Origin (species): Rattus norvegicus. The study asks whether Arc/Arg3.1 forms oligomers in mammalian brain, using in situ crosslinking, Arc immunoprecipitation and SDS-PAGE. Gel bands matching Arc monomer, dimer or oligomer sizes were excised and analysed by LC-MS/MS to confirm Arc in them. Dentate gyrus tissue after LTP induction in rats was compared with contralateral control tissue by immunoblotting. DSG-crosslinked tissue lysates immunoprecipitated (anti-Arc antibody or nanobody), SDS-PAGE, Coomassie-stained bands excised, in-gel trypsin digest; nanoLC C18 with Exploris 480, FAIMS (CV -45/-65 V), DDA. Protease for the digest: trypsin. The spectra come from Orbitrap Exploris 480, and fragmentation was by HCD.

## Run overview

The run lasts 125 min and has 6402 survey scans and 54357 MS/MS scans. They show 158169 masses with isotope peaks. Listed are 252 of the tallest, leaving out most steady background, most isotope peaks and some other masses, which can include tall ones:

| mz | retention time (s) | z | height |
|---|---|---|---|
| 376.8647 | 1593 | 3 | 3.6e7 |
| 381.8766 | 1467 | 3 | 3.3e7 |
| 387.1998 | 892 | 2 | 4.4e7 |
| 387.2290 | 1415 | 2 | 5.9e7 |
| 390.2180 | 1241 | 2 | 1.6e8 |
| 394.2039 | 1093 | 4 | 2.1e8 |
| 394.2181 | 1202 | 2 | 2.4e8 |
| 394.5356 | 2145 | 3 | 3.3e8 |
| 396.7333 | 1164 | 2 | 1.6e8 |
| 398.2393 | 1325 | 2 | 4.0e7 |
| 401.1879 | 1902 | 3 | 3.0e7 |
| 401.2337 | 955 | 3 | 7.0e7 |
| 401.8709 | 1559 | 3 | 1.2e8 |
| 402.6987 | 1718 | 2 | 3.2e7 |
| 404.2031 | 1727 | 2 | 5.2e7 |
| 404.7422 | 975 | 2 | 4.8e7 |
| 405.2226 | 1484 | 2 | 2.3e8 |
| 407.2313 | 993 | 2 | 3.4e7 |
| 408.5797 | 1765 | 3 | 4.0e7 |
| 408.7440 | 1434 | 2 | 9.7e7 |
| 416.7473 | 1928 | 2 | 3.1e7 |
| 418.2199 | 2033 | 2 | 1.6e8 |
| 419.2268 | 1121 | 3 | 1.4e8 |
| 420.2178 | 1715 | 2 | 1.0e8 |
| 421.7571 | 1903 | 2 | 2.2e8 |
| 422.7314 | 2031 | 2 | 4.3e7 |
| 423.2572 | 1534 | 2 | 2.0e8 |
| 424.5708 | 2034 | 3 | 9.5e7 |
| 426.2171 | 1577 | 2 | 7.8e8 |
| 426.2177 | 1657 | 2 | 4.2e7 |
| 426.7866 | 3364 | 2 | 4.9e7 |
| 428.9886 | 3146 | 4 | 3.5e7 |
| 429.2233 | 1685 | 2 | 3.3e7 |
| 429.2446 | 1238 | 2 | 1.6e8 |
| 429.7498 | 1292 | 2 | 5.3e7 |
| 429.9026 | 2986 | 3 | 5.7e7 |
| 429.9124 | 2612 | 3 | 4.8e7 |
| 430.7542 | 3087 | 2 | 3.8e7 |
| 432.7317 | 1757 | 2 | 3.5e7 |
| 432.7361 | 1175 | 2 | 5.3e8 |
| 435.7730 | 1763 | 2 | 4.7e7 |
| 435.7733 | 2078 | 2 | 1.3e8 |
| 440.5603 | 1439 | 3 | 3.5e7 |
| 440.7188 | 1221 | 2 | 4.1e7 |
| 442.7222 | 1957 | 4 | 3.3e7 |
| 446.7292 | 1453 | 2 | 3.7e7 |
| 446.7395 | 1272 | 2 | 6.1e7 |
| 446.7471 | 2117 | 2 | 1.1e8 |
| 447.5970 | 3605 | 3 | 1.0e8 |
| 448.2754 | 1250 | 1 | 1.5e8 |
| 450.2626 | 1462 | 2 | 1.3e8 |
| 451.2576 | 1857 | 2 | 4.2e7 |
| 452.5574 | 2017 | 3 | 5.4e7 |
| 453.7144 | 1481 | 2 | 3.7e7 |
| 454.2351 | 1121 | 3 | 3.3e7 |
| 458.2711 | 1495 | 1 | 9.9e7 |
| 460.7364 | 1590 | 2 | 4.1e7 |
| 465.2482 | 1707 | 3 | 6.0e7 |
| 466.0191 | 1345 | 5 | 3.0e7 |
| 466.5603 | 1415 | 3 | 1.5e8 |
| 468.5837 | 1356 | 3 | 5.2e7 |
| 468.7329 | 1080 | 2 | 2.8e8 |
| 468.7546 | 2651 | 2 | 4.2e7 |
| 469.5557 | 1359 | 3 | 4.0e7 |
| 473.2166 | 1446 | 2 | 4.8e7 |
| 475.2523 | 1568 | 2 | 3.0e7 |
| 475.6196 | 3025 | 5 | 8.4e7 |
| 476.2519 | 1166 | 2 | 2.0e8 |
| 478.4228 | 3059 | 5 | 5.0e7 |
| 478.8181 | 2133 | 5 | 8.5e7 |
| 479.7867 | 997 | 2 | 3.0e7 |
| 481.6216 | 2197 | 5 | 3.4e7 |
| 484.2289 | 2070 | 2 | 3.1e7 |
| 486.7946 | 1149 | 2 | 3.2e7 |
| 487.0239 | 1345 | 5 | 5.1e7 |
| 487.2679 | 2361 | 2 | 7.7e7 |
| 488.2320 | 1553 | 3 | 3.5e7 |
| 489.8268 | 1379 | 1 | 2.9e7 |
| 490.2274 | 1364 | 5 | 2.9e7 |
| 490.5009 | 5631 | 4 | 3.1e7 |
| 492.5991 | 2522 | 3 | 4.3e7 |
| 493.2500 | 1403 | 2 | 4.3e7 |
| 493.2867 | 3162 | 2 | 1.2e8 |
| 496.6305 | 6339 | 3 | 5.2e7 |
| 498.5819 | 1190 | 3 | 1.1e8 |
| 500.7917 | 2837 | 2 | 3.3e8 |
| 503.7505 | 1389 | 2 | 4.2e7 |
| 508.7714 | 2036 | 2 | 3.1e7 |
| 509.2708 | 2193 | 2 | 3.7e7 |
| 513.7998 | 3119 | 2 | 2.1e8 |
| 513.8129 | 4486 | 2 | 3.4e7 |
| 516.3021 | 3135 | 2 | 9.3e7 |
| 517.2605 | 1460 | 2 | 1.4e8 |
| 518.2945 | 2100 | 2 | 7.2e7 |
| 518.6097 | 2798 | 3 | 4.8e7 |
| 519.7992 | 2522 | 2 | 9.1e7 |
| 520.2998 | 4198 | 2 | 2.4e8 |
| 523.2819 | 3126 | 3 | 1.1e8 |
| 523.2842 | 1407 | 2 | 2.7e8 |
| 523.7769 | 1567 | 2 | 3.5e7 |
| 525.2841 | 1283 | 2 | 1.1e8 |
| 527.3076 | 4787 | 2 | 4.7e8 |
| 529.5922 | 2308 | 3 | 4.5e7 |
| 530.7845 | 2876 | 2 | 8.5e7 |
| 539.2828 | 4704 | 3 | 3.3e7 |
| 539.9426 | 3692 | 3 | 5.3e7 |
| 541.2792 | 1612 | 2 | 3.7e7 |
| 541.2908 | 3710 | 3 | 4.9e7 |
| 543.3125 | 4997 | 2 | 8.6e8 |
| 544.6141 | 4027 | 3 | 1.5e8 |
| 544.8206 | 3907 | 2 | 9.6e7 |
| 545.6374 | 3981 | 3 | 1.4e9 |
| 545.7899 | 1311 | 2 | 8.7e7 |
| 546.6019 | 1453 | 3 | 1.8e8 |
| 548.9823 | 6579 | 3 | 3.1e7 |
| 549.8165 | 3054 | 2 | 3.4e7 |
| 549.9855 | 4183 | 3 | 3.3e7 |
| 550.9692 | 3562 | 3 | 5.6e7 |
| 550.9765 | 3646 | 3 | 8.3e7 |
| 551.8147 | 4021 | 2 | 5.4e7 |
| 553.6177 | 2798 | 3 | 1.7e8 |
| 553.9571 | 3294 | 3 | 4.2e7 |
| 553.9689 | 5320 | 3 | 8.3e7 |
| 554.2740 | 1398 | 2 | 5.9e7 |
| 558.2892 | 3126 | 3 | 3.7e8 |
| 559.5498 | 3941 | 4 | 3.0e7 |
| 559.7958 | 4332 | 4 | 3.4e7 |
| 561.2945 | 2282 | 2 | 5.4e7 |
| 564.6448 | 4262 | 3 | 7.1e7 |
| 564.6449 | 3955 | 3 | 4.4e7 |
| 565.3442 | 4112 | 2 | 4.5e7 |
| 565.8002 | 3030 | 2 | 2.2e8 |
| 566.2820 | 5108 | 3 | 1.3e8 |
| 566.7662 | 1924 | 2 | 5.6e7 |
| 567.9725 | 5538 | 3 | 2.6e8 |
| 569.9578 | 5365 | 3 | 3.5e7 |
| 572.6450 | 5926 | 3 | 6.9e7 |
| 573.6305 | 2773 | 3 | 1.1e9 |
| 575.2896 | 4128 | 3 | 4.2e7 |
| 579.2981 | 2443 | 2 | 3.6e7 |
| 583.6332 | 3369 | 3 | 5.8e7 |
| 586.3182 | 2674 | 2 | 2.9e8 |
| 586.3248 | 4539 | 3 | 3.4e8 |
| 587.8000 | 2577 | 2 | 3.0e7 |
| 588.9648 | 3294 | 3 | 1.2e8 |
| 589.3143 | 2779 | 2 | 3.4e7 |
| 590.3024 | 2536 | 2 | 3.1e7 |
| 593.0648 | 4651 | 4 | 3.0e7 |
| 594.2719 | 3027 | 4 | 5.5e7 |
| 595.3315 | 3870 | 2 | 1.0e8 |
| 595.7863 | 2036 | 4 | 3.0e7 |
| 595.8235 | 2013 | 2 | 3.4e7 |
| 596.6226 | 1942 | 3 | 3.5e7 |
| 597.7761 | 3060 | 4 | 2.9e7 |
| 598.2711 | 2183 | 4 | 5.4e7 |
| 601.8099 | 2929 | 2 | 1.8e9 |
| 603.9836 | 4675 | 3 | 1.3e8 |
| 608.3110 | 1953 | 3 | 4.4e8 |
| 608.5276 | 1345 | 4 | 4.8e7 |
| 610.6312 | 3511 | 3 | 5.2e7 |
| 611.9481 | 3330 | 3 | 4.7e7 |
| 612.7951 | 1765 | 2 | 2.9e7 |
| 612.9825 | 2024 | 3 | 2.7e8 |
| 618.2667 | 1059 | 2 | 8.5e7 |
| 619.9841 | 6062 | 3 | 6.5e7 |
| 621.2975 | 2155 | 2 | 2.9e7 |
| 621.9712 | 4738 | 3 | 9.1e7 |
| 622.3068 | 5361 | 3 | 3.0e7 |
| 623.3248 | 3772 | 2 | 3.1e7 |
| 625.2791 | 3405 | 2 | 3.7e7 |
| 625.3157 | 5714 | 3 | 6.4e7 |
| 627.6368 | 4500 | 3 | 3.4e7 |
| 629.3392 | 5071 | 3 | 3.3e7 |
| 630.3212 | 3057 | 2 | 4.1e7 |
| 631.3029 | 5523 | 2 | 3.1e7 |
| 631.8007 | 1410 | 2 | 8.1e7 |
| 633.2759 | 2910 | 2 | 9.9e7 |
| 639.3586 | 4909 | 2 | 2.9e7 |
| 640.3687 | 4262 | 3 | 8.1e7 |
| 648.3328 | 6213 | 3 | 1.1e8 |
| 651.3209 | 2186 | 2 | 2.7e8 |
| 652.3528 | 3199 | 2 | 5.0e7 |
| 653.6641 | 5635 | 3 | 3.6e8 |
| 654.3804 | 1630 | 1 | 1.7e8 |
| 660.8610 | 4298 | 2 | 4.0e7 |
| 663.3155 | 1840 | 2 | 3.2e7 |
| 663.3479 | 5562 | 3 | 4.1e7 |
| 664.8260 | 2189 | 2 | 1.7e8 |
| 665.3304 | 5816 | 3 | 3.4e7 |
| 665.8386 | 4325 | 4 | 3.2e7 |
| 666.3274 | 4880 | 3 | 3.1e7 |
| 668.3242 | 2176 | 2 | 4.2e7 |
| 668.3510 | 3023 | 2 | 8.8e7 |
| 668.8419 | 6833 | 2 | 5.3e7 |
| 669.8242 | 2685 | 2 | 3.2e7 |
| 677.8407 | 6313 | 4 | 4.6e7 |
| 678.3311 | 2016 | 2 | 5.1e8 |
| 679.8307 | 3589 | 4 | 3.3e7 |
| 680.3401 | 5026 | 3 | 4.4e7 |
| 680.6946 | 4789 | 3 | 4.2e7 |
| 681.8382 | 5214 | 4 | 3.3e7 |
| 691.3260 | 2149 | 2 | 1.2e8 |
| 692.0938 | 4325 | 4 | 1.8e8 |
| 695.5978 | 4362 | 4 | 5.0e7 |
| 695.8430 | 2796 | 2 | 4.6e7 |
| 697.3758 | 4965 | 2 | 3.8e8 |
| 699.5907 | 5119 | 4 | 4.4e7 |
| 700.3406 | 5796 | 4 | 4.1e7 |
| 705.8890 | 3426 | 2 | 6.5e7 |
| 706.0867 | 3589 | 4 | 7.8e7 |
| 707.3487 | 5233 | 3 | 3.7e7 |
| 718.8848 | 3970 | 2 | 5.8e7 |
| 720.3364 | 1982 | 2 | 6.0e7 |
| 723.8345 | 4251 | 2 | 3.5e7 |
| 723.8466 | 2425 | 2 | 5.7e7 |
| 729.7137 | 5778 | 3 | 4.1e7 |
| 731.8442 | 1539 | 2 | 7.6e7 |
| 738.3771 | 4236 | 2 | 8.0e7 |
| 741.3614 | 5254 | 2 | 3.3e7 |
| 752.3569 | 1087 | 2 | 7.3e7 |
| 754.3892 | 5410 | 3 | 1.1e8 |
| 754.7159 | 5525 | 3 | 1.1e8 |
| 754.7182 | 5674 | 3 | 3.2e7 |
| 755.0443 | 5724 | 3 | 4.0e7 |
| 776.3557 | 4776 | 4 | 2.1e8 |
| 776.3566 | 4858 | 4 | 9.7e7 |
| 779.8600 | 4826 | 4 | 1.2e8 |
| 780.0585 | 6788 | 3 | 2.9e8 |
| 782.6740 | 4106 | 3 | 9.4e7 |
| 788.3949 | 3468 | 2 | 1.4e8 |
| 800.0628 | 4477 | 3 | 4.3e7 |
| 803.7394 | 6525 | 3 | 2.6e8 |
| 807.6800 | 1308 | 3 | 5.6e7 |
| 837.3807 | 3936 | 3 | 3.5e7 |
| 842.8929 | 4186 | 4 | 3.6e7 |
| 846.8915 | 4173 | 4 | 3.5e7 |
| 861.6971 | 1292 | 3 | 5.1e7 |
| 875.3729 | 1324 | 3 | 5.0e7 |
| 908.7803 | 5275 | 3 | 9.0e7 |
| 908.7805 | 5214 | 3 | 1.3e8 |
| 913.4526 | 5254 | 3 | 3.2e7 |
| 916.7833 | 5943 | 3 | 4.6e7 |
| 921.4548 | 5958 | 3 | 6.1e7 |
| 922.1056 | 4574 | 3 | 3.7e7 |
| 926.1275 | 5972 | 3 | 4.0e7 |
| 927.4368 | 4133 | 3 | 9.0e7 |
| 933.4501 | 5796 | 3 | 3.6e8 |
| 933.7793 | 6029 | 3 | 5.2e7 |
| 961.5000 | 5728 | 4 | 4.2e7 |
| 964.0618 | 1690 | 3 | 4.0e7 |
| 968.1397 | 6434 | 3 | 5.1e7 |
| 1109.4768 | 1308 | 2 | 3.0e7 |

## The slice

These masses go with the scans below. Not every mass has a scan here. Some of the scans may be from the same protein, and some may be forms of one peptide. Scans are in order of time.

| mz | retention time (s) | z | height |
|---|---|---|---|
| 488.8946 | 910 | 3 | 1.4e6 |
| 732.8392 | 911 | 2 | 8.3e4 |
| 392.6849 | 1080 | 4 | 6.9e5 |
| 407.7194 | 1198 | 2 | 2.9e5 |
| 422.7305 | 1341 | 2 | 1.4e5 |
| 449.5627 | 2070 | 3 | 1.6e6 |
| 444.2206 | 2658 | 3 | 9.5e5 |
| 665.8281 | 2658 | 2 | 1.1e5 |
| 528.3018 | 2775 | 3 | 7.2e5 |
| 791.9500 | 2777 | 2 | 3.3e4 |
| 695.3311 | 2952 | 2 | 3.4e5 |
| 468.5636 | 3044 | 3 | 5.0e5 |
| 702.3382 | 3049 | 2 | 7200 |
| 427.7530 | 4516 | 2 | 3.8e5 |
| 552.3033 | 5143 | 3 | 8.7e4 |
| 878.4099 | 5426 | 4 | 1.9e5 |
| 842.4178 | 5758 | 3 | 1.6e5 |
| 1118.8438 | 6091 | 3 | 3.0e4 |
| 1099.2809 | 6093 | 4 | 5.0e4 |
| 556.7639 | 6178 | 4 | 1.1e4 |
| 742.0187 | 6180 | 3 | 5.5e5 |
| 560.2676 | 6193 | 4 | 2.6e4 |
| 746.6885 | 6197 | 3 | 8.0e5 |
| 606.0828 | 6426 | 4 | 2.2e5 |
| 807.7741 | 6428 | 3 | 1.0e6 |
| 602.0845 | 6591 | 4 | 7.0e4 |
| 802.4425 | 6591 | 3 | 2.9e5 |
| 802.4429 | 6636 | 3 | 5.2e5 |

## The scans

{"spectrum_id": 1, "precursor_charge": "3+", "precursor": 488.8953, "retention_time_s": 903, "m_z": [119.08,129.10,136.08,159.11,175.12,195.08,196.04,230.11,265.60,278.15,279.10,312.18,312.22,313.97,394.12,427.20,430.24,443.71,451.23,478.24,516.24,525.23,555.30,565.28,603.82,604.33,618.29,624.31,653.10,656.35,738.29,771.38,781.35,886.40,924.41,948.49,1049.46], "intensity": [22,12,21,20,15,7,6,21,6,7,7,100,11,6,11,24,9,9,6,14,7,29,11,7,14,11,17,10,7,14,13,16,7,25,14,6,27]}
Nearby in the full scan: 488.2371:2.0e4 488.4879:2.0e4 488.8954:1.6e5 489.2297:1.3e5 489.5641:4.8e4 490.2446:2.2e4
Peptide candidates:
* TQSVYDDTKN(+0.98)HR | confident
Peaks accounted for: y(1) = 175.12, y(2) = 312.18, y(3) = 427.20, y(4) = 555.30, y(4)++ = 278.15, y(5) = 656.35, y(6) = 771.38, y(7) = 886.40, y(7)++ = 443.71, y(8) = 1049.46, y(8)++ = 525.23, y(10)++ = 618.29, b(2) = 230.11, y(8)-H2O++ = 516.24, int. YD = 279.10, int. YDD = 394.12, immonium Y = 136.08

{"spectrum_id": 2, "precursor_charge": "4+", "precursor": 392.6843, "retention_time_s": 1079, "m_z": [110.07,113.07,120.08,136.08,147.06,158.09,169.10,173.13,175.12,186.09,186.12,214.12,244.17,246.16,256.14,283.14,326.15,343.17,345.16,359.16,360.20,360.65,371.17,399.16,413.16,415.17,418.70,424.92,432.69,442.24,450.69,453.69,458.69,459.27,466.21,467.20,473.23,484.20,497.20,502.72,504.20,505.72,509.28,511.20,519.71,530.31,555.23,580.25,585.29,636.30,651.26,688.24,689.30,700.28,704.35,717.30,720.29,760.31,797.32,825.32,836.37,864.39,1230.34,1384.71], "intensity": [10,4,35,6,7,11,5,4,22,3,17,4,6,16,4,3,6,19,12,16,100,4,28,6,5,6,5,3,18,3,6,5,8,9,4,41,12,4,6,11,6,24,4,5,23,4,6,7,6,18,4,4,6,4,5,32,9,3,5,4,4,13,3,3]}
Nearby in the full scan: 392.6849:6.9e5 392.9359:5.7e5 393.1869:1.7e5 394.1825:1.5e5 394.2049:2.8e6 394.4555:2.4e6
Peptide candidates:
* NVHDNHFC(+71.04)AVNAR | probable
Peaks accounted for: y(1) = 175.12, y(2) = 246.16, y(3) = 360.20, y(4) = 459.27, y(5) = 530.31, y(6) = 704.35, b(2) = 214.12, b(4) = 466.21, b(5) = 580.25, b(6) = 717.30, b(6)++ = 359.16, b(7)++ = 432.69, b(8)++ = 519.71, b(9)++ = 555.23, y(1)-NH3 = 158.09, y(3)-NH3 = 343.17, y(4)-NH3 = 442.24, b(6)-NH3 = 700.28, b(8)-NH3++ = 511.20, a(2) = 186.12, int. NA = 186.09, int. C(+71.04)AV = 345.16, int. HDNH = 504.20, immonium H = 110.07, immonium F = 120.08

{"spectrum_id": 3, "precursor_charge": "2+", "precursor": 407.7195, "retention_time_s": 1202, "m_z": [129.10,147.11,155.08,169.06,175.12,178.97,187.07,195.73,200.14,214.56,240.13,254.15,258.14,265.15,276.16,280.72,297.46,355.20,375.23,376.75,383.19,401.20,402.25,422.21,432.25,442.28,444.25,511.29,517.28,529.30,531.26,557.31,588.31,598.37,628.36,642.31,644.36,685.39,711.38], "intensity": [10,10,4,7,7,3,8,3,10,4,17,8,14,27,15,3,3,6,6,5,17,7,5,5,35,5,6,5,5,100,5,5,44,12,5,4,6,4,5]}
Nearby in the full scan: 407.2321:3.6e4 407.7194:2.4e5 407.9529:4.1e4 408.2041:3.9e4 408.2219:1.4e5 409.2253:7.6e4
Peptide candidates:
* EGVPGVEK | confident
Peaks accounted for: y(1) = 147.11, y(2) = 276.16, y(3) = 375.23, y(4) = 432.25, y(5) = 529.30, y(5)++ = 265.15, y(6) = 628.36, y(7) = 685.39, b(2) = 187.07, b(4) = 383.19, y(1)-H2O = 129.10, y(5)-H2O = 511.29, b(2)-H2O = 169.06, b(5)-H2O = 422.21, a(3) = 258.14, a(4) = 355.20, int. PG = 155.08, int. GVP = 254.15

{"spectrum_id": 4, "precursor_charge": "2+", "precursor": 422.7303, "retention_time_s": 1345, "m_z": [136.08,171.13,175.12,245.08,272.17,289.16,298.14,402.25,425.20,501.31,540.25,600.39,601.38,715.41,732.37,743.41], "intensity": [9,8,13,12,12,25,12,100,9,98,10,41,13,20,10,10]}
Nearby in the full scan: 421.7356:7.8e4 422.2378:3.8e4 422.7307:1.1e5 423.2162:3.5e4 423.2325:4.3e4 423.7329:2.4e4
Peptide candidates:
* EDVVLNR | confident
Peaks accounted for: y(1) = 175.12, y(2) = 289.16, y(3) = 402.25, y(4) = 501.31, y(5) = 600.39, y(6) = 715.41, b(2) = 245.08, b(4)-H2O = 425.20

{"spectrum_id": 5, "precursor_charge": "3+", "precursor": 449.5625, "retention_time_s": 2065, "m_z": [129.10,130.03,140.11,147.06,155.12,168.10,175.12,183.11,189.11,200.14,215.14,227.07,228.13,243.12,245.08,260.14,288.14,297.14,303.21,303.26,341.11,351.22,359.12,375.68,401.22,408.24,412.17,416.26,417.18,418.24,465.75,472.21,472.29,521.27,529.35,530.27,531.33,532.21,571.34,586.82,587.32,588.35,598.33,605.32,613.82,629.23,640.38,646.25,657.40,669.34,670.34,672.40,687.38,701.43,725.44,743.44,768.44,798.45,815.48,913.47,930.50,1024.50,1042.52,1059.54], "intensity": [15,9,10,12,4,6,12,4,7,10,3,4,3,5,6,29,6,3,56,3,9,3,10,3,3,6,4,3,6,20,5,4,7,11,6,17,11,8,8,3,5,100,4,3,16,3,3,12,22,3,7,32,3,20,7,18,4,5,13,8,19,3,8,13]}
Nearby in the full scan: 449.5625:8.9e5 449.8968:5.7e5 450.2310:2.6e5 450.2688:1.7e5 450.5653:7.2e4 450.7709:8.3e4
Peptide candidates:
* C(+71.04)LEDNLGIDKR | probable
Peaks accounted for: y(1) = 175.12, y(2) = 303.21, y(3) = 418.24, y(4) = 531.33, y(5) = 588.35, y(6) = 701.43, y(6)++ = 351.22, y(7) = 815.48, y(7)++ = 408.24, y(8) = 930.50, y(8)++ = 465.75, y(9) = 1059.54, y(9)++ = 530.27, y(10)++ = 586.82, b(2) = 288.14, b(3) = 417.18, b(4) = 532.21, b(5) = 646.25, y(3)-NH3 = 401.22, y(7)-NH3 = 798.45, y(8)-NH3 = 913.47, y(9)-NH3 = 1042.52, y(9)-H2O++ = 521.27, a(1) = 147.06, a(2) = 260.14, int. NL-CO = 200.14, int. ED-H2O = 227.07, int. NL = 228.13, int. ED = 245.08, int. EDN-H2O = 341.11, int. EDN = 359.12, int. LEDN = 472.21, y(10)++ M+1 = 587.32

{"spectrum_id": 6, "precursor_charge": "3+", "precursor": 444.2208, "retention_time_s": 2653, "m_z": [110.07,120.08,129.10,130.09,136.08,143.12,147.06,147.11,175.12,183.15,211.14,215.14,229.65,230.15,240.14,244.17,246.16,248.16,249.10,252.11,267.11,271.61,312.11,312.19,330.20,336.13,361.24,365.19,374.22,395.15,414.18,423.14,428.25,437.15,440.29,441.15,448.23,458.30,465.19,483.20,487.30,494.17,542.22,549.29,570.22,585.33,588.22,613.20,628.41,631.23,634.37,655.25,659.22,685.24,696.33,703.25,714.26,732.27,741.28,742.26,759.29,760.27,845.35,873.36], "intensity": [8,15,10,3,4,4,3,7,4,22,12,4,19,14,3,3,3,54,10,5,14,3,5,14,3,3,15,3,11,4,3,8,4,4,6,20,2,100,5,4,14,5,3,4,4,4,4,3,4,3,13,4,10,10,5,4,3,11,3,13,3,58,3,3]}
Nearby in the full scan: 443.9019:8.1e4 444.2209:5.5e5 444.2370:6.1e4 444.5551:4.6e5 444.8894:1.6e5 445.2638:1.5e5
Peptide candidates:
* EHC(+71.04)FDGIPITK | probable
Peaks accounted for: y(1) = 147.11, y(2) = 248.16, y(3) = 361.24, y(4) = 458.30, y(4)++ = 229.65, y(6) = 628.41, b(2) = 267.11, b(3) = 441.15, b(4) = 588.22, b(5) = 703.25, b(6) = 760.27, b(7) = 873.36, y(1)-H2O = 129.10, y(1)-NH3 = 130.09, y(2)-H2O = 230.15, y(4)-H2O = 440.29, b(2)-H2O = 249.10, b(3)-H2O = 423.14, b(4)-H2O = 570.22, b(5)-H2O = 685.24, b(6)-H2O = 742.26, a(6) = 732.27, int. IP-CO = 183.15, int. IP = 211.14, int. IT = 215.14, int. HC(+71.04) = 312.11, int. PIT = 312.19, int. C(+71.04)FD = 437.15, int. C(+71.04)FDG = 494.17, immonium H = 110.07, immonium F = 120.08

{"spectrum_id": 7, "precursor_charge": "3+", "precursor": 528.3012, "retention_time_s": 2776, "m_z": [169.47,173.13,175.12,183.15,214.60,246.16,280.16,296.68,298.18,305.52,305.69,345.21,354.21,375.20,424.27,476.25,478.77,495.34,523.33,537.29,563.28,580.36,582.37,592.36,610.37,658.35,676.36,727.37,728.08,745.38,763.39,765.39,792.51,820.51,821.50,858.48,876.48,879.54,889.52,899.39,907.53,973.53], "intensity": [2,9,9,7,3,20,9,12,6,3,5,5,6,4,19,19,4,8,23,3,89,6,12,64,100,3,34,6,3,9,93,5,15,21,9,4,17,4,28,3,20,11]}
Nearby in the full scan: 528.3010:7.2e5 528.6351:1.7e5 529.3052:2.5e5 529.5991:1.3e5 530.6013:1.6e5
Peptide candidates:
* RPAVVSPLSLSTEAR | confident
Peaks accounted for: y(1) = 175.12, y(2) = 246.16, y(3) = 375.20, y(4) = 476.25, y(5) = 563.28, y(6) = 676.36, y(7) = 763.39, y(8) = 876.48, y(9) = 973.53, b(4) = 424.27, b(5) = 523.33, b(6) = 610.37, b(6)++ = 305.69, b(7)++ = 354.21, b(8) = 820.51, b(9) = 907.53, y(6)-H2O = 658.35, y(7)-H2O = 745.38, y(8)-H2O = 858.48, b(6)-H2O = 592.36, b(6)-H2O++ = 296.68, b(7)-H2O++ = 345.21, b(9)-H2O = 889.52, a(5) = 495.34, a(6) = 582.37, a(8) = 792.51, a(9) = 879.54, int. SPL-H2O = 280.16, int. SPL = 298.18

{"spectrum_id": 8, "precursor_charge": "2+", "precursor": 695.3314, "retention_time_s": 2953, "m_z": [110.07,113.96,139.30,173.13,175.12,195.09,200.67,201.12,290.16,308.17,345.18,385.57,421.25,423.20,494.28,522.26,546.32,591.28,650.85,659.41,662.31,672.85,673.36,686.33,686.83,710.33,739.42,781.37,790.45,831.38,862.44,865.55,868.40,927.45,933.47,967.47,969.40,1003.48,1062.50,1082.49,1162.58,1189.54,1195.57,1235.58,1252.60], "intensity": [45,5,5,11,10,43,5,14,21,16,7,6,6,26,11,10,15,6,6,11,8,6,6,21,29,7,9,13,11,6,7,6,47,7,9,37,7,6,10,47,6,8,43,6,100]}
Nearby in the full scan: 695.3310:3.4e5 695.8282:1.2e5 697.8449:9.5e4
Peptide candidates:
* HGLDVSAC(+57.02)EVFR | confident
Peaks accounted for: y(1) = 175.12, y(3) = 421.25, y(5) = 710.33, y(6) = 781.37, y(7) = 868.40, y(8) = 967.47, y(9) = 1082.49, y(10) = 1195.57, y(11) = 1252.60, b(2) = 195.09, b(3) = 308.17, b(4) = 423.20, b(5) = 522.26, b(9) = 969.40, y(11)-NH3 = 1235.58, b(3)-H2O = 290.16, b(6)-H2O = 591.28, precursor-H2O++ = 686.33, immonium H = 110.07, precursor-H2O++ M+1 = 686.83
Apparently also in the isolation window: EVDEQMLAIQSK (2+, m/z 695.85): y(5) = 546.32, y(6) = 659.41, y(7) = 790.45, y(10) = 1162.58

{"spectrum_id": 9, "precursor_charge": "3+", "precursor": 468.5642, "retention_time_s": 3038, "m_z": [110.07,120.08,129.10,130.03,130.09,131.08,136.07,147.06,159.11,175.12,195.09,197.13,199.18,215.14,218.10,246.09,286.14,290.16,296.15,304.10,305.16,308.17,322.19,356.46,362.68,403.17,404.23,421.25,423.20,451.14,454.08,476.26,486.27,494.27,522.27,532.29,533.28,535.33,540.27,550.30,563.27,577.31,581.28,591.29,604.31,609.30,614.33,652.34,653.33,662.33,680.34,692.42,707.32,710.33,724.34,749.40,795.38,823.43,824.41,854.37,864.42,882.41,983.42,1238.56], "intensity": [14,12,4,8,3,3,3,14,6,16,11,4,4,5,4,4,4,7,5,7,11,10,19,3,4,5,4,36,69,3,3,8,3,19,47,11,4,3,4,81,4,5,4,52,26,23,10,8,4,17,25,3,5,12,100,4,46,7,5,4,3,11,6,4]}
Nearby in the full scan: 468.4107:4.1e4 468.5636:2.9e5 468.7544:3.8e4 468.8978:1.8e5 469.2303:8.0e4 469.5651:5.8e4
Compared with scan 8, this peptide measures about 14.02 Da heavier. Shared peaks include that scan's b(2), b(3), b(4), b(5), y(1) and y(3). Shifted by that mass: scan 8's b(9) to 983.42, y(5) to 724.34, y(6) to 795.38, y(7) to 882.41.
Peptide candidates:
* HGLDVSAC(+71.04)EVFR | probable
Peaks accounted for: y(1) = 175.12, y(2) = 322.19, y(3) = 421.25, y(4) = 550.30, y(5) = 724.34, y(5)++ = 362.68, y(6) = 795.38, y(7) = 882.41, b(2) = 195.09, b(3) = 308.17, b(4) = 423.20, b(5) = 522.27, b(6) = 609.30, b(7) = 680.34, b(9) = 983.42, y(2)-NH3 = 305.16, y(3)-NH3 = 404.23, y(4)-H2O = 532.29, b(3)-H2O = 290.16, b(6)-H2O = 591.29, b(6)-H2O++ = 296.15, b(7)-H2O = 662.33, a(5) = 494.27, a(7) = 652.34, int. AC(+71.04)-CO = 218.10, int. AC(+71.04) = 246.09, int. GLD = 286.14, int. C(+71.04)E = 304.10, int. C(+71.04)EV = 403.17, immonium H = 110.07, immonium F = 120.08

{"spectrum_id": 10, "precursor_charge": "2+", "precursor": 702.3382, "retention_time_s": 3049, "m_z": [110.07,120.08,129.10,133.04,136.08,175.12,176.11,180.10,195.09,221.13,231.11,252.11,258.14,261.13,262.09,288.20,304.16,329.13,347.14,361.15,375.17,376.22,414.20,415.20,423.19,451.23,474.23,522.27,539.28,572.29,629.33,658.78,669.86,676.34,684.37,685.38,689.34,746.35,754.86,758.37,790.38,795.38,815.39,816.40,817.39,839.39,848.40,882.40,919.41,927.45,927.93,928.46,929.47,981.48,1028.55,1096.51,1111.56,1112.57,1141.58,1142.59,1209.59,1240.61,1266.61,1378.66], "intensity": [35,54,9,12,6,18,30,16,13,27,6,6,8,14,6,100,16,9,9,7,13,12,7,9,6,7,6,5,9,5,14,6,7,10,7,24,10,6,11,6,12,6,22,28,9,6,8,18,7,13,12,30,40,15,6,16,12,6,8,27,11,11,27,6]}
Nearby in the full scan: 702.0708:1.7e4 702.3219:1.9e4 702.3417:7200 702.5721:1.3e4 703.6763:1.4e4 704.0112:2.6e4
Against scan 8, this peptide measures about 14.01 Da heavier. Shared peaks include that scan's b(2), b(5) and y(1). Moved by the same mass: scan 8's y(6) to 795.38, y(7) to 882.40, y(8) to 981.48, y(9) to 1096.51, y(10) to 1209.59.
Peptide candidates:
* HGLDVSAC(+57.02)E(+14.02)VFR | likely
Peaks accounted for: y(1) = 175.12, y(6) = 795.38, y(7) = 882.40, y(8) = 981.48, y(9) = 1096.51, y(10) = 1209.59, y(11) = 1266.61, b(2) = 195.09, b(5) = 522.27, int. VSA = 258.14, immonium H = 110.07, immonium F = 120.08, immonium C(cam) = 133.04

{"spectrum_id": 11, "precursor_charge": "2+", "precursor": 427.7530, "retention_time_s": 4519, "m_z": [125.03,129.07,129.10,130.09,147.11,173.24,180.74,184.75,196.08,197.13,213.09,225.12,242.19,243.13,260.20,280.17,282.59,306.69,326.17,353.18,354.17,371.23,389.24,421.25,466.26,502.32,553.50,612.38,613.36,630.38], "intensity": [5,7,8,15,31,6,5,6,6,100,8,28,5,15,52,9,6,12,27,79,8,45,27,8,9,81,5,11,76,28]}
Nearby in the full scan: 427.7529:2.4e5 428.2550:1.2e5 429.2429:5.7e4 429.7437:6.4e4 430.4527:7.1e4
Peptide candidates:
* (-17.03)-QLQLELK | confident
Peaks accounted for: y(1) = 147.11, y(2) = 260.20, y(3) = 389.24, y(4) = 502.32, y(5) = 630.38, b(2) = 225.12, b(3) = 353.18, b(4) = 466.26, y(1)-H2O = 129.10, y(1)-NH3 = 130.09, y(2)-H2O = 242.19, y(3)-H2O = 371.23, y(5)-H2O = 612.38, y(5)-NH3 = 613.36, y(5)-H2O++ = 306.69, a(2) = 197.13, int. LE = 243.13

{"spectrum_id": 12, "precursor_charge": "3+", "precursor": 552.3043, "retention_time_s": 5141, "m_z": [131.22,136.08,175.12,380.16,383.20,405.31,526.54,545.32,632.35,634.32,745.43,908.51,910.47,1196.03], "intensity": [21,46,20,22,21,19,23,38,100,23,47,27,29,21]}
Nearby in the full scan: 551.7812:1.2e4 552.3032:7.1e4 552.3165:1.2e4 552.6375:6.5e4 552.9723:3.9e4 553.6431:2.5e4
Peptide candidates:
* LKNDYIYLSWLAR | confident
Peaks accounted for: y(1) = 175.12, y(4) = 545.32, y(5) = 632.35, y(6) = 745.43, y(7) = 908.51, b(5) = 634.32, b(7) = 910.47, immonium Y = 136.08

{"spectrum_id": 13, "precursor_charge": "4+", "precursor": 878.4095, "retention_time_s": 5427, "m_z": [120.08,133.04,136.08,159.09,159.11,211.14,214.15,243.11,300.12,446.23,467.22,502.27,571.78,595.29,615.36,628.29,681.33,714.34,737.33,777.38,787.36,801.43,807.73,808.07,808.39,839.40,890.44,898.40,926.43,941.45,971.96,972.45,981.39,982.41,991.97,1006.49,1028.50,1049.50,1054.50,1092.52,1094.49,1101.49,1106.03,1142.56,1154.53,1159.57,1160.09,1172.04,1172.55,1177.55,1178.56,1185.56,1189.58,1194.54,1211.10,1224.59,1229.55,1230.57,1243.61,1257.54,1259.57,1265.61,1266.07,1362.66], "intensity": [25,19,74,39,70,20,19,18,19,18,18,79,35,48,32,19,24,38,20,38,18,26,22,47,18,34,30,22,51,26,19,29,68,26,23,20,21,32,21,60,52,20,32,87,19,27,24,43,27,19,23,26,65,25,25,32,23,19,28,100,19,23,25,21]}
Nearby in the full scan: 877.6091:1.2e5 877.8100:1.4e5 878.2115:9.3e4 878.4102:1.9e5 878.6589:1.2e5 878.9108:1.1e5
Peptide candidates:
* RSDSYQEDIYPM(+15.99)TPGTEPALTPDEWLGGVNR | probable
Peaks accounted for: y(5) = 502.27, y(6) = 615.36, y(7) = 801.43, y(10) = 1142.56, y(10)++ = 571.78, y(11) = 1243.61, y(23)++ = 1265.61, b(6) = 737.33, b(8) = 981.39, b(9) = 1094.49, b(10) = 1257.54, a(10) = 1229.55, immonium Y = 136.08, immonium W = 159.09

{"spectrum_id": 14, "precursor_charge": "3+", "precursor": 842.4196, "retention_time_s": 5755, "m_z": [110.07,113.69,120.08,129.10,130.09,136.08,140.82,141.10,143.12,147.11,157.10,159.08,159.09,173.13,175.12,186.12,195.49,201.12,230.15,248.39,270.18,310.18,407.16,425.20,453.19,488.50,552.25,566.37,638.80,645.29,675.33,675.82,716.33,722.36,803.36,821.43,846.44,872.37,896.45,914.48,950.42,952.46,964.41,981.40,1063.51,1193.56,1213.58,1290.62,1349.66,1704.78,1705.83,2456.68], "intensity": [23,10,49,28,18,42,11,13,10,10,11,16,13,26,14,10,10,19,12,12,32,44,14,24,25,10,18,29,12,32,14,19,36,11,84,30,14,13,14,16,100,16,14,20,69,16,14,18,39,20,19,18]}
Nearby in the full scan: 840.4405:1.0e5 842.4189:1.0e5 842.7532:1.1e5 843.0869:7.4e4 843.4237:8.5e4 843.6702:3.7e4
Peptide candidates:
* VGLVEWHPTTN(+0.98)NILFSAGYDYK | likely
* VGLVEWHPTTNN(+0.98)ILFSAGYDYK | unlikely
The peaks do not settle the modification site.
Fragments explained for the first candidate: y(1) = 147.11, y(2) = 310.18, y(3) = 425.20, y(5) = 645.29, y(6) = 716.33, y(7) = 803.36, y(8) = 950.42, y(9) = 1063.51, y(11) = 1290.62, y(15) = 1704.78, y(21)++ = 1213.58, b(2) = 157.10, b(3) = 270.18, b(7) = 821.43, b(12) = 1349.66, b(12)++ = 675.33, y(1)-NH3 = 130.09, b(15)-NH3 = 1705.83, b(16)-H2O++ = 896.45, a(2) = 129.10, int. SA = 159.08, int. AGYD = 407.16, int. EWH = 453.19, immonium H = 110.07, immonium F = 120.08, immonium Y = 136.08, immonium W = 159.09

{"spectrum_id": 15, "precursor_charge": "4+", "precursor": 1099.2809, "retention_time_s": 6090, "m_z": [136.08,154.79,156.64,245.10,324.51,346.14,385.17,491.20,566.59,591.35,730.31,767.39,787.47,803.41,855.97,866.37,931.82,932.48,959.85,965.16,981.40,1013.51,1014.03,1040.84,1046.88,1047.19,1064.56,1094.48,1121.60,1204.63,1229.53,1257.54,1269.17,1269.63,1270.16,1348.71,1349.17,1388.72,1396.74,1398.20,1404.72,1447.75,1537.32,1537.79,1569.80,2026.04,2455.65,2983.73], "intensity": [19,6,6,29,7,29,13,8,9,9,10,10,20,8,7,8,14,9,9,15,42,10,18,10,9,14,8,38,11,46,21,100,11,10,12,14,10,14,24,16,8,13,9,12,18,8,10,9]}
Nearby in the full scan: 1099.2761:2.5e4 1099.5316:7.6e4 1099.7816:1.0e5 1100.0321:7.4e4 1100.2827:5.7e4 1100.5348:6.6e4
Relative to scan 13, this peptide measures about 883.49 Da heavier. Shared peaks include that scan's b(8), b(9) and b(10). Moved by the same mass, divided by the ion's charge: scan 13's y(10) to 2026.04 (y(18) here), y(10)++ to 1013.51 (y(18)++ here).
Peptide candidates:
* RSDSYQEDIYPM(+15.99)TPGTEPALTPDEWLGGVNRDPVLMSLK | probable
Peaks accounted for: y(5) = 591.35, y(7) = 787.47, y(18) = 2026.04, y(18)++ = 1013.51, y(22)++ = 1204.63, y(22)+++ = 803.41, y(23)++ = 1269.17, y(26)++ = 1396.74, y(27)+++ = 965.16, b(7) = 866.37, b(8) = 981.40, b(8)++ = 491.20, b(9) = 1094.48, b(10) = 1257.54, int. PM(+15.99) = 245.10, int. PM(+15.99)T = 346.14, int. PGTE = 385.17, immonium Y = 136.08

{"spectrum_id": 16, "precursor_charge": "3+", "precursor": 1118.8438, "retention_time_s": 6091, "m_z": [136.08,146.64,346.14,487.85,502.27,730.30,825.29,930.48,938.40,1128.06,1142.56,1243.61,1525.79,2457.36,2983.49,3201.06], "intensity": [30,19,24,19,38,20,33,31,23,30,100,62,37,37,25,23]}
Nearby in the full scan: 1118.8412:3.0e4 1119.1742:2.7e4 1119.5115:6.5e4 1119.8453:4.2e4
Against scan 13, the neutral mass is about 156.10 Da lighter. Recurring here: scan 13's y(5), y(10) and y(11). Shifted by that mass: scan 13's b(8) to 825.29 (b(7) here).
Peptide candidates:
* SDSYQEDIYPM(+15.99)TPGTEPALTPDEWLGGVNR | possible
Peaks accounted for: y(5) = 502.27, y(8) = 930.48, y(10) = 1142.56, y(11) = 1243.61, b(7) = 825.29, int. PM(+15.99)T = 346.14, immonium Y = 136.08

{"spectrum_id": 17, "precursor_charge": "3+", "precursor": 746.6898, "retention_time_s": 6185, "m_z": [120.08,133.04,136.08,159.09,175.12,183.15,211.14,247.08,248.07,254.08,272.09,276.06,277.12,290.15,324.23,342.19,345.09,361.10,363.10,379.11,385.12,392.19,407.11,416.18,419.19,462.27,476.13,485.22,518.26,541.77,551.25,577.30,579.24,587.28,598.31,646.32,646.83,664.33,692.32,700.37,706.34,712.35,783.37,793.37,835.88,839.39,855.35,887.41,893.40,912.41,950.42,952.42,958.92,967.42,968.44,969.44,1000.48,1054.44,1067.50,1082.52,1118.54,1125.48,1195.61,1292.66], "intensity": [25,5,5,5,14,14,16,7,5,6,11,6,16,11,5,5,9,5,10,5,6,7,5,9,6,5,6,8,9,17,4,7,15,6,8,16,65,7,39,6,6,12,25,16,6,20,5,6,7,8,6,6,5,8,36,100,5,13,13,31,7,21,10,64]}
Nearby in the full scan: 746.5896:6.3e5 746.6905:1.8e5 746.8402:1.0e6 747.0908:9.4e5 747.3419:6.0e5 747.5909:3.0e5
Peptide candidates:
* WNPFIDNIIASC(+71.04)SEDTSVR | probable
Peaks accounted for: y(1) = 175.12, y(4) = 462.27, y(5) = 577.30, y(6) = 706.34, y(7) = 793.37, y(8) = 967.42, y(9) = 1054.44, y(10) = 1125.48, b(7) = 887.41, b(8) = 1000.48, y(16)-NH3++ = 912.41, immonium F = 120.08, immonium W = 159.09

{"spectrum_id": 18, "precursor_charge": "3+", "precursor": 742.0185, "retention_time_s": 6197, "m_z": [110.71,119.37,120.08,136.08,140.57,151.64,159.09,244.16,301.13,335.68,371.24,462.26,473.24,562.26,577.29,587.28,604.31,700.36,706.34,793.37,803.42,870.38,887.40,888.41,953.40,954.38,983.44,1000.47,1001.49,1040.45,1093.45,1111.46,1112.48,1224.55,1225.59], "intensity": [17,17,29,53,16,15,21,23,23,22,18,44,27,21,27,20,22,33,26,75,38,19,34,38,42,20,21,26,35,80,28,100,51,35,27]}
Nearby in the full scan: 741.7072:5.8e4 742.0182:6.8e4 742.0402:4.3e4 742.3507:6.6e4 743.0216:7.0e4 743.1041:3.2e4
Against scan 17, the neutral mass is about 14.01 Da lighter. Recurring here: scan 17's b(7), b(8), y(4), y(5), y(6) and y(7). Shifted by that mass: that scan's y(8) to 953.40, y(9) to 1040.45, y(10) to 1111.46.
Peptide candidates:
* WNPFIDNIIASC(+57.02)SEDTSVR | confident
Peaks accounted for: y(4) = 462.26, y(5) = 577.29, y(6) = 706.34, y(7) = 793.37, y(8) = 953.40, y(9) = 1040.45, y(10) = 1111.46, y(11) = 1224.55, b(2) = 301.13, b(7) = 887.40, b(8) = 1000.47, y(10)-H2O = 1093.45, b(7)-NH3 = 870.38, int. PFID = 473.24, int. PFIDN = 587.28, int. PFIDNI = 700.36, immonium F = 120.08, immonium W = 159.09, b(7) M+1 = 888.41

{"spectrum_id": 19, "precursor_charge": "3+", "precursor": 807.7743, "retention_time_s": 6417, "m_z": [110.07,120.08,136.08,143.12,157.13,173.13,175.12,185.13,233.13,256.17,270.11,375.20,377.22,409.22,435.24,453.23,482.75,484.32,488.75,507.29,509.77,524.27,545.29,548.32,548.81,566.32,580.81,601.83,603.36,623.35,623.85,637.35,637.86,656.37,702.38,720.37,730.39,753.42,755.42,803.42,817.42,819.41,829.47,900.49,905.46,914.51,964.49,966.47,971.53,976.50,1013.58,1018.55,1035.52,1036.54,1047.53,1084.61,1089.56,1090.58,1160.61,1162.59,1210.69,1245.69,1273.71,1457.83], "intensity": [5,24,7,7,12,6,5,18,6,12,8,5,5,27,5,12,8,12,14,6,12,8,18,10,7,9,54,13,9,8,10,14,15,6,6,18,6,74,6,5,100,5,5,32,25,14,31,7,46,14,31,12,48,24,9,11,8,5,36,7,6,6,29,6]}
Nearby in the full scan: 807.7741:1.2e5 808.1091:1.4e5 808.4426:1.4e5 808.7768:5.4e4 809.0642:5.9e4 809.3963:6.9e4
Peptide candidates:
* LAAPIHPDVVM(+15.99)LIAFPGDILM(+15.99)R | confident
Peaks accounted for: y(1) = 175.12, y(3) = 435.24, y(4) = 548.32, y(6) = 720.37, y(7) = 817.42, y(7)++ = 409.22, y(8) = 964.49, y(8)++ = 482.75, y(9) = 1035.52, b(2) = 185.13, b(3) = 256.17, b(6) = 603.36, b(9) = 914.51, b(10) = 1013.58, b(10)++ = 507.29, b(11) = 1160.61, b(11)++ = 580.81, b(12) = 1273.71, b(12)++ = 637.35, b(14) = 1457.83, y(4)-CH4SO = 484.32, y(6)-CH4SO = 656.37, y(7)-CH4SO = 753.42, y(7)-CH4SO++ = 377.22, y(8)-CH4SO = 900.49, y(9)-CH4SO = 971.53, y(10)-CH4SO = 1084.61, a(2) = 157.13, int. PGD = 270.11, immonium H = 110.07, immonium F = 120.08, b(12)++ M+1 = 637.86

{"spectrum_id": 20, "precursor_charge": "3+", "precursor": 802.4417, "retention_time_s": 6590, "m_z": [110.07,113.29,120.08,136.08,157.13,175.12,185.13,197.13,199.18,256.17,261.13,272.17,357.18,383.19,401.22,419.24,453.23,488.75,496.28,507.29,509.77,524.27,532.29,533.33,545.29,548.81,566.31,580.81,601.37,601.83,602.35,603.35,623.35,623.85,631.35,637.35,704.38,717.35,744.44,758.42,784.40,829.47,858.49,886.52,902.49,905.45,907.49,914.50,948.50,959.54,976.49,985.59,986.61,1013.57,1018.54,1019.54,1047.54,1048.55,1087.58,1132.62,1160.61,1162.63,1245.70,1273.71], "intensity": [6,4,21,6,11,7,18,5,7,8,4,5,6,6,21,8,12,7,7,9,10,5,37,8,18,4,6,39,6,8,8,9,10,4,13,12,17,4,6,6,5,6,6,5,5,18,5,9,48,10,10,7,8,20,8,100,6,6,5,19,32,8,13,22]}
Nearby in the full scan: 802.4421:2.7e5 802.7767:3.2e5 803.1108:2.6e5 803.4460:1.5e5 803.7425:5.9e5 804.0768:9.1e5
Relative to scan 19, the neutral mass is about 16.00 Da lighter. Shared peaks include that scan's b(9), b(10), b(10)++, b(11), b(11)++, b(12), b(12)++ and y(1). Moved by the same mass, divided by the ion's charge: scan 19's y(3) to 419.24, y(6) to 704.38, y(7)++ to 401.22, y(8) to 948.50, y(9) to 1019.54.
Peptide candidates:
* LAAPIHPDVVM(+15.99)LIAFPGDILMR | confident
Peaks accounted for: y(1) = 175.12, y(3) = 419.24, y(6) = 704.38, y(7)++ = 401.22, y(8) = 948.50, y(9) = 1019.54, y(10) = 1132.62, y(11) = 1245.70, y(11)++ = 623.35, b(2) = 185.13, b(3) = 256.17, b(6) = 603.35, b(9) = 914.50, b(10) = 1013.57, b(10)++ = 507.29, b(11) = 1160.61, b(11)++ = 580.81, b(12) = 1273.71, b(12)++ = 637.35, y(7)-NH3 = 784.40, y(18)-NH3++ = 1018.54, a(2) = 157.13, a(9) = 886.52, a(10) = 985.59, int. M(+15.99)L = 261.13, int. PGDI = 383.19, int. PGDIL = 496.28, immonium H = 110.07, immonium F = 120.08

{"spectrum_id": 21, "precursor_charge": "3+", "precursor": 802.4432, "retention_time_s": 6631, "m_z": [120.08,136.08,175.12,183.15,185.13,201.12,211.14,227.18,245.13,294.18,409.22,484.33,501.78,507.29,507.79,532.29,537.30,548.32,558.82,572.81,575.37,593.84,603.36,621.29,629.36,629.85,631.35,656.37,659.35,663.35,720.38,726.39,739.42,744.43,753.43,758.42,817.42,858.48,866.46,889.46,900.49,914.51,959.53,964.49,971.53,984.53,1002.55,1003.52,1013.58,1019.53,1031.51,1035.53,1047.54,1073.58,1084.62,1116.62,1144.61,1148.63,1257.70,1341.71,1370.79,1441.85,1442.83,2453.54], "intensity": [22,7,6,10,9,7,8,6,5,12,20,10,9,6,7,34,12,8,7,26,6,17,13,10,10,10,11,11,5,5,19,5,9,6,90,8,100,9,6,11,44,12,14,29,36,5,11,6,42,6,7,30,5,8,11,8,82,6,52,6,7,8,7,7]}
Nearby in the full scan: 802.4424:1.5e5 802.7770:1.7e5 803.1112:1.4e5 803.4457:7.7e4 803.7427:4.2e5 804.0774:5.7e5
The same precursor as scan 20. A modification may sit on another residue here, which would move the fragments between the two sites. The peaks in common include scan 20's b(2), b(6), b(9), b(10), b(10)++ and y(1).
Peptide candidates:
* LAAPIHPDVVMLIAFPGDILM(+15.99)R | confident
Peaks accounted for: y(1) = 175.12, y(4) = 548.32, y(5) = 663.35, y(6) = 720.38, y(7) = 817.42, y(7)++ = 409.22, y(8) = 964.49, y(9) = 1035.53, y(10) = 1148.63, y(11)++ = 631.35, b(2) = 185.13, b(6) = 603.36, b(9) = 914.51, b(10) = 1013.58, b(10)++ = 507.29, b(11) = 1144.61, b(11)++ = 572.81, b(12) = 1257.70, b(12)++ = 629.36, b(13) = 1370.79, b(14) = 1441.85, y(4)-CH4SO = 484.33, y(6)-CH4SO = 656.37, y(7)-CH4SO = 753.43, y(8)-CH4SO = 900.49, y(9)-CH4SO = 971.53, y(10)-CH4SO = 1084.62, a(6) = 575.37, a(11) = 1116.62, int. PI-CO = 183.15, int. PI = 211.14, int. LI = 227.18, int. ML = 245.13, int. PIHPDV = 659.35, immonium F = 120.08, b(10)++ M+1 = 507.79, b(12)++ M+1 = 629.85

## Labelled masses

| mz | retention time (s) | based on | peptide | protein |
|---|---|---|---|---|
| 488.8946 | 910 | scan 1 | TQSVYDDTKN(+0.98)HR | Slc1a2 |
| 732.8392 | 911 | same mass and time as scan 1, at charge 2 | TQSVYDDTKN(+0.98)HR | Slc1a2 |
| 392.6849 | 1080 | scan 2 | NVHDNHFC(+71.04)AVNAR | Coro2b |
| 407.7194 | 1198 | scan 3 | EGVPGVEK | Ap3d1 |
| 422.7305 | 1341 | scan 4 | EDVVLNR | Ptk2b |
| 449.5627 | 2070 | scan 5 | C(+71.04)LEDNLGIDKR | Slc1a2 |
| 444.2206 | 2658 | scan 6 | EHC(+71.04)FDGIPITK | Coro2b |
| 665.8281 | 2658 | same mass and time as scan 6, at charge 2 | EHC(+71.04)FDGIPITK | Coro2b |
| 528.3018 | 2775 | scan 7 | RPAVVSPLSLSTEAR | Crtc1 |
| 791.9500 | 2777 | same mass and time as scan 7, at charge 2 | RPAVVSPLSLSTEAR | Crtc1 |
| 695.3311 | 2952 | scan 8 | HGLDVSAC(+57.02)EVFR | Coro2b |
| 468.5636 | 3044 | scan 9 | HGLDVSAC(+71.04)EVFR | Coro2b |
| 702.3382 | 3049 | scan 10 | HGLDVSAC(+57.02)E(+14.02)VFR (uncertain) | Coro2b, if the peptide is right |
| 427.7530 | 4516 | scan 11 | (-17.03)-QLQLELK | Coro2b |
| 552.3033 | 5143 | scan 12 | LKNDYIYLSWLAR | Ift56 |
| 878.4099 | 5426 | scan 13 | RSDSYQEDIYPM(+15.99)TPGTEPALTPDEWLGGVNR | Coro2b |
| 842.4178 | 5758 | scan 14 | VGLVEWHPTTN(+0.98)NILFSAGYDYK (site uncertain) | Coro2b |
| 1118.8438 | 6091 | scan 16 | SDSYQEDIYPM(+15.99)TPGTEPALTPDEWLGGVNR (uncertain) | Coro2b, if the peptide is right |
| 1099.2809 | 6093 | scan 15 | RSDSYQEDIYPM(+15.99)TPGTEPALTPDEWLGGVNRDPVLMSLK | Coro2b |
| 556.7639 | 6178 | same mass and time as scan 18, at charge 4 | WNPFIDNIIASC(+57.02)SEDTSVR | Coro2b |
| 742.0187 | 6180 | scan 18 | WNPFIDNIIASC(+57.02)SEDTSVR | Coro2b |
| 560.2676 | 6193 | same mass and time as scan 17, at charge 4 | WNPFIDNIIASC(+71.04)SEDTSVR | Coro2b |
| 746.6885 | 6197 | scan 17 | WNPFIDNIIASC(+71.04)SEDTSVR | Coro2b |
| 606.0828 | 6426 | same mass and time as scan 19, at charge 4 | LAAPIHPDVVM(+15.99)LIAFPGDILM(+15.99)R | Slc1a2 |
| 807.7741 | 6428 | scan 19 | LAAPIHPDVVM(+15.99)LIAFPGDILM(+15.99)R | Slc1a2 |
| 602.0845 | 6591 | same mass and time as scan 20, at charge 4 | LAAPIHPDVVM(+15.99)LIAFPGDILMR | Slc1a2 |
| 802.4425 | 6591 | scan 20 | LAAPIHPDVVM(+15.99)LIAFPGDILMR | Slc1a2 |
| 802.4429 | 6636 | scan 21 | LAAPIHPDVVMLIAFPGDILM(+15.99)R | Slc1a2 |

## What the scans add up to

- Scans 1, 5, 19, 20 and 21: 3 peptides of Excitatory amino acid transporter 2 (Slc1a2, P31596). These scans cover residues 66-87, 373-383 and 518-529 of its 573 residues.
- Scans 2, 6, 8, 9, 11, 13, 14, 15, 17 and 18: 8 peptides of Coronin (Coro2b, F1LMV9). These scans cover residues 28-51, 95-113, 140-161, 328-339, 360-398 and 465-471 of its 480 residues. Scans 10 and 16 may belong here too.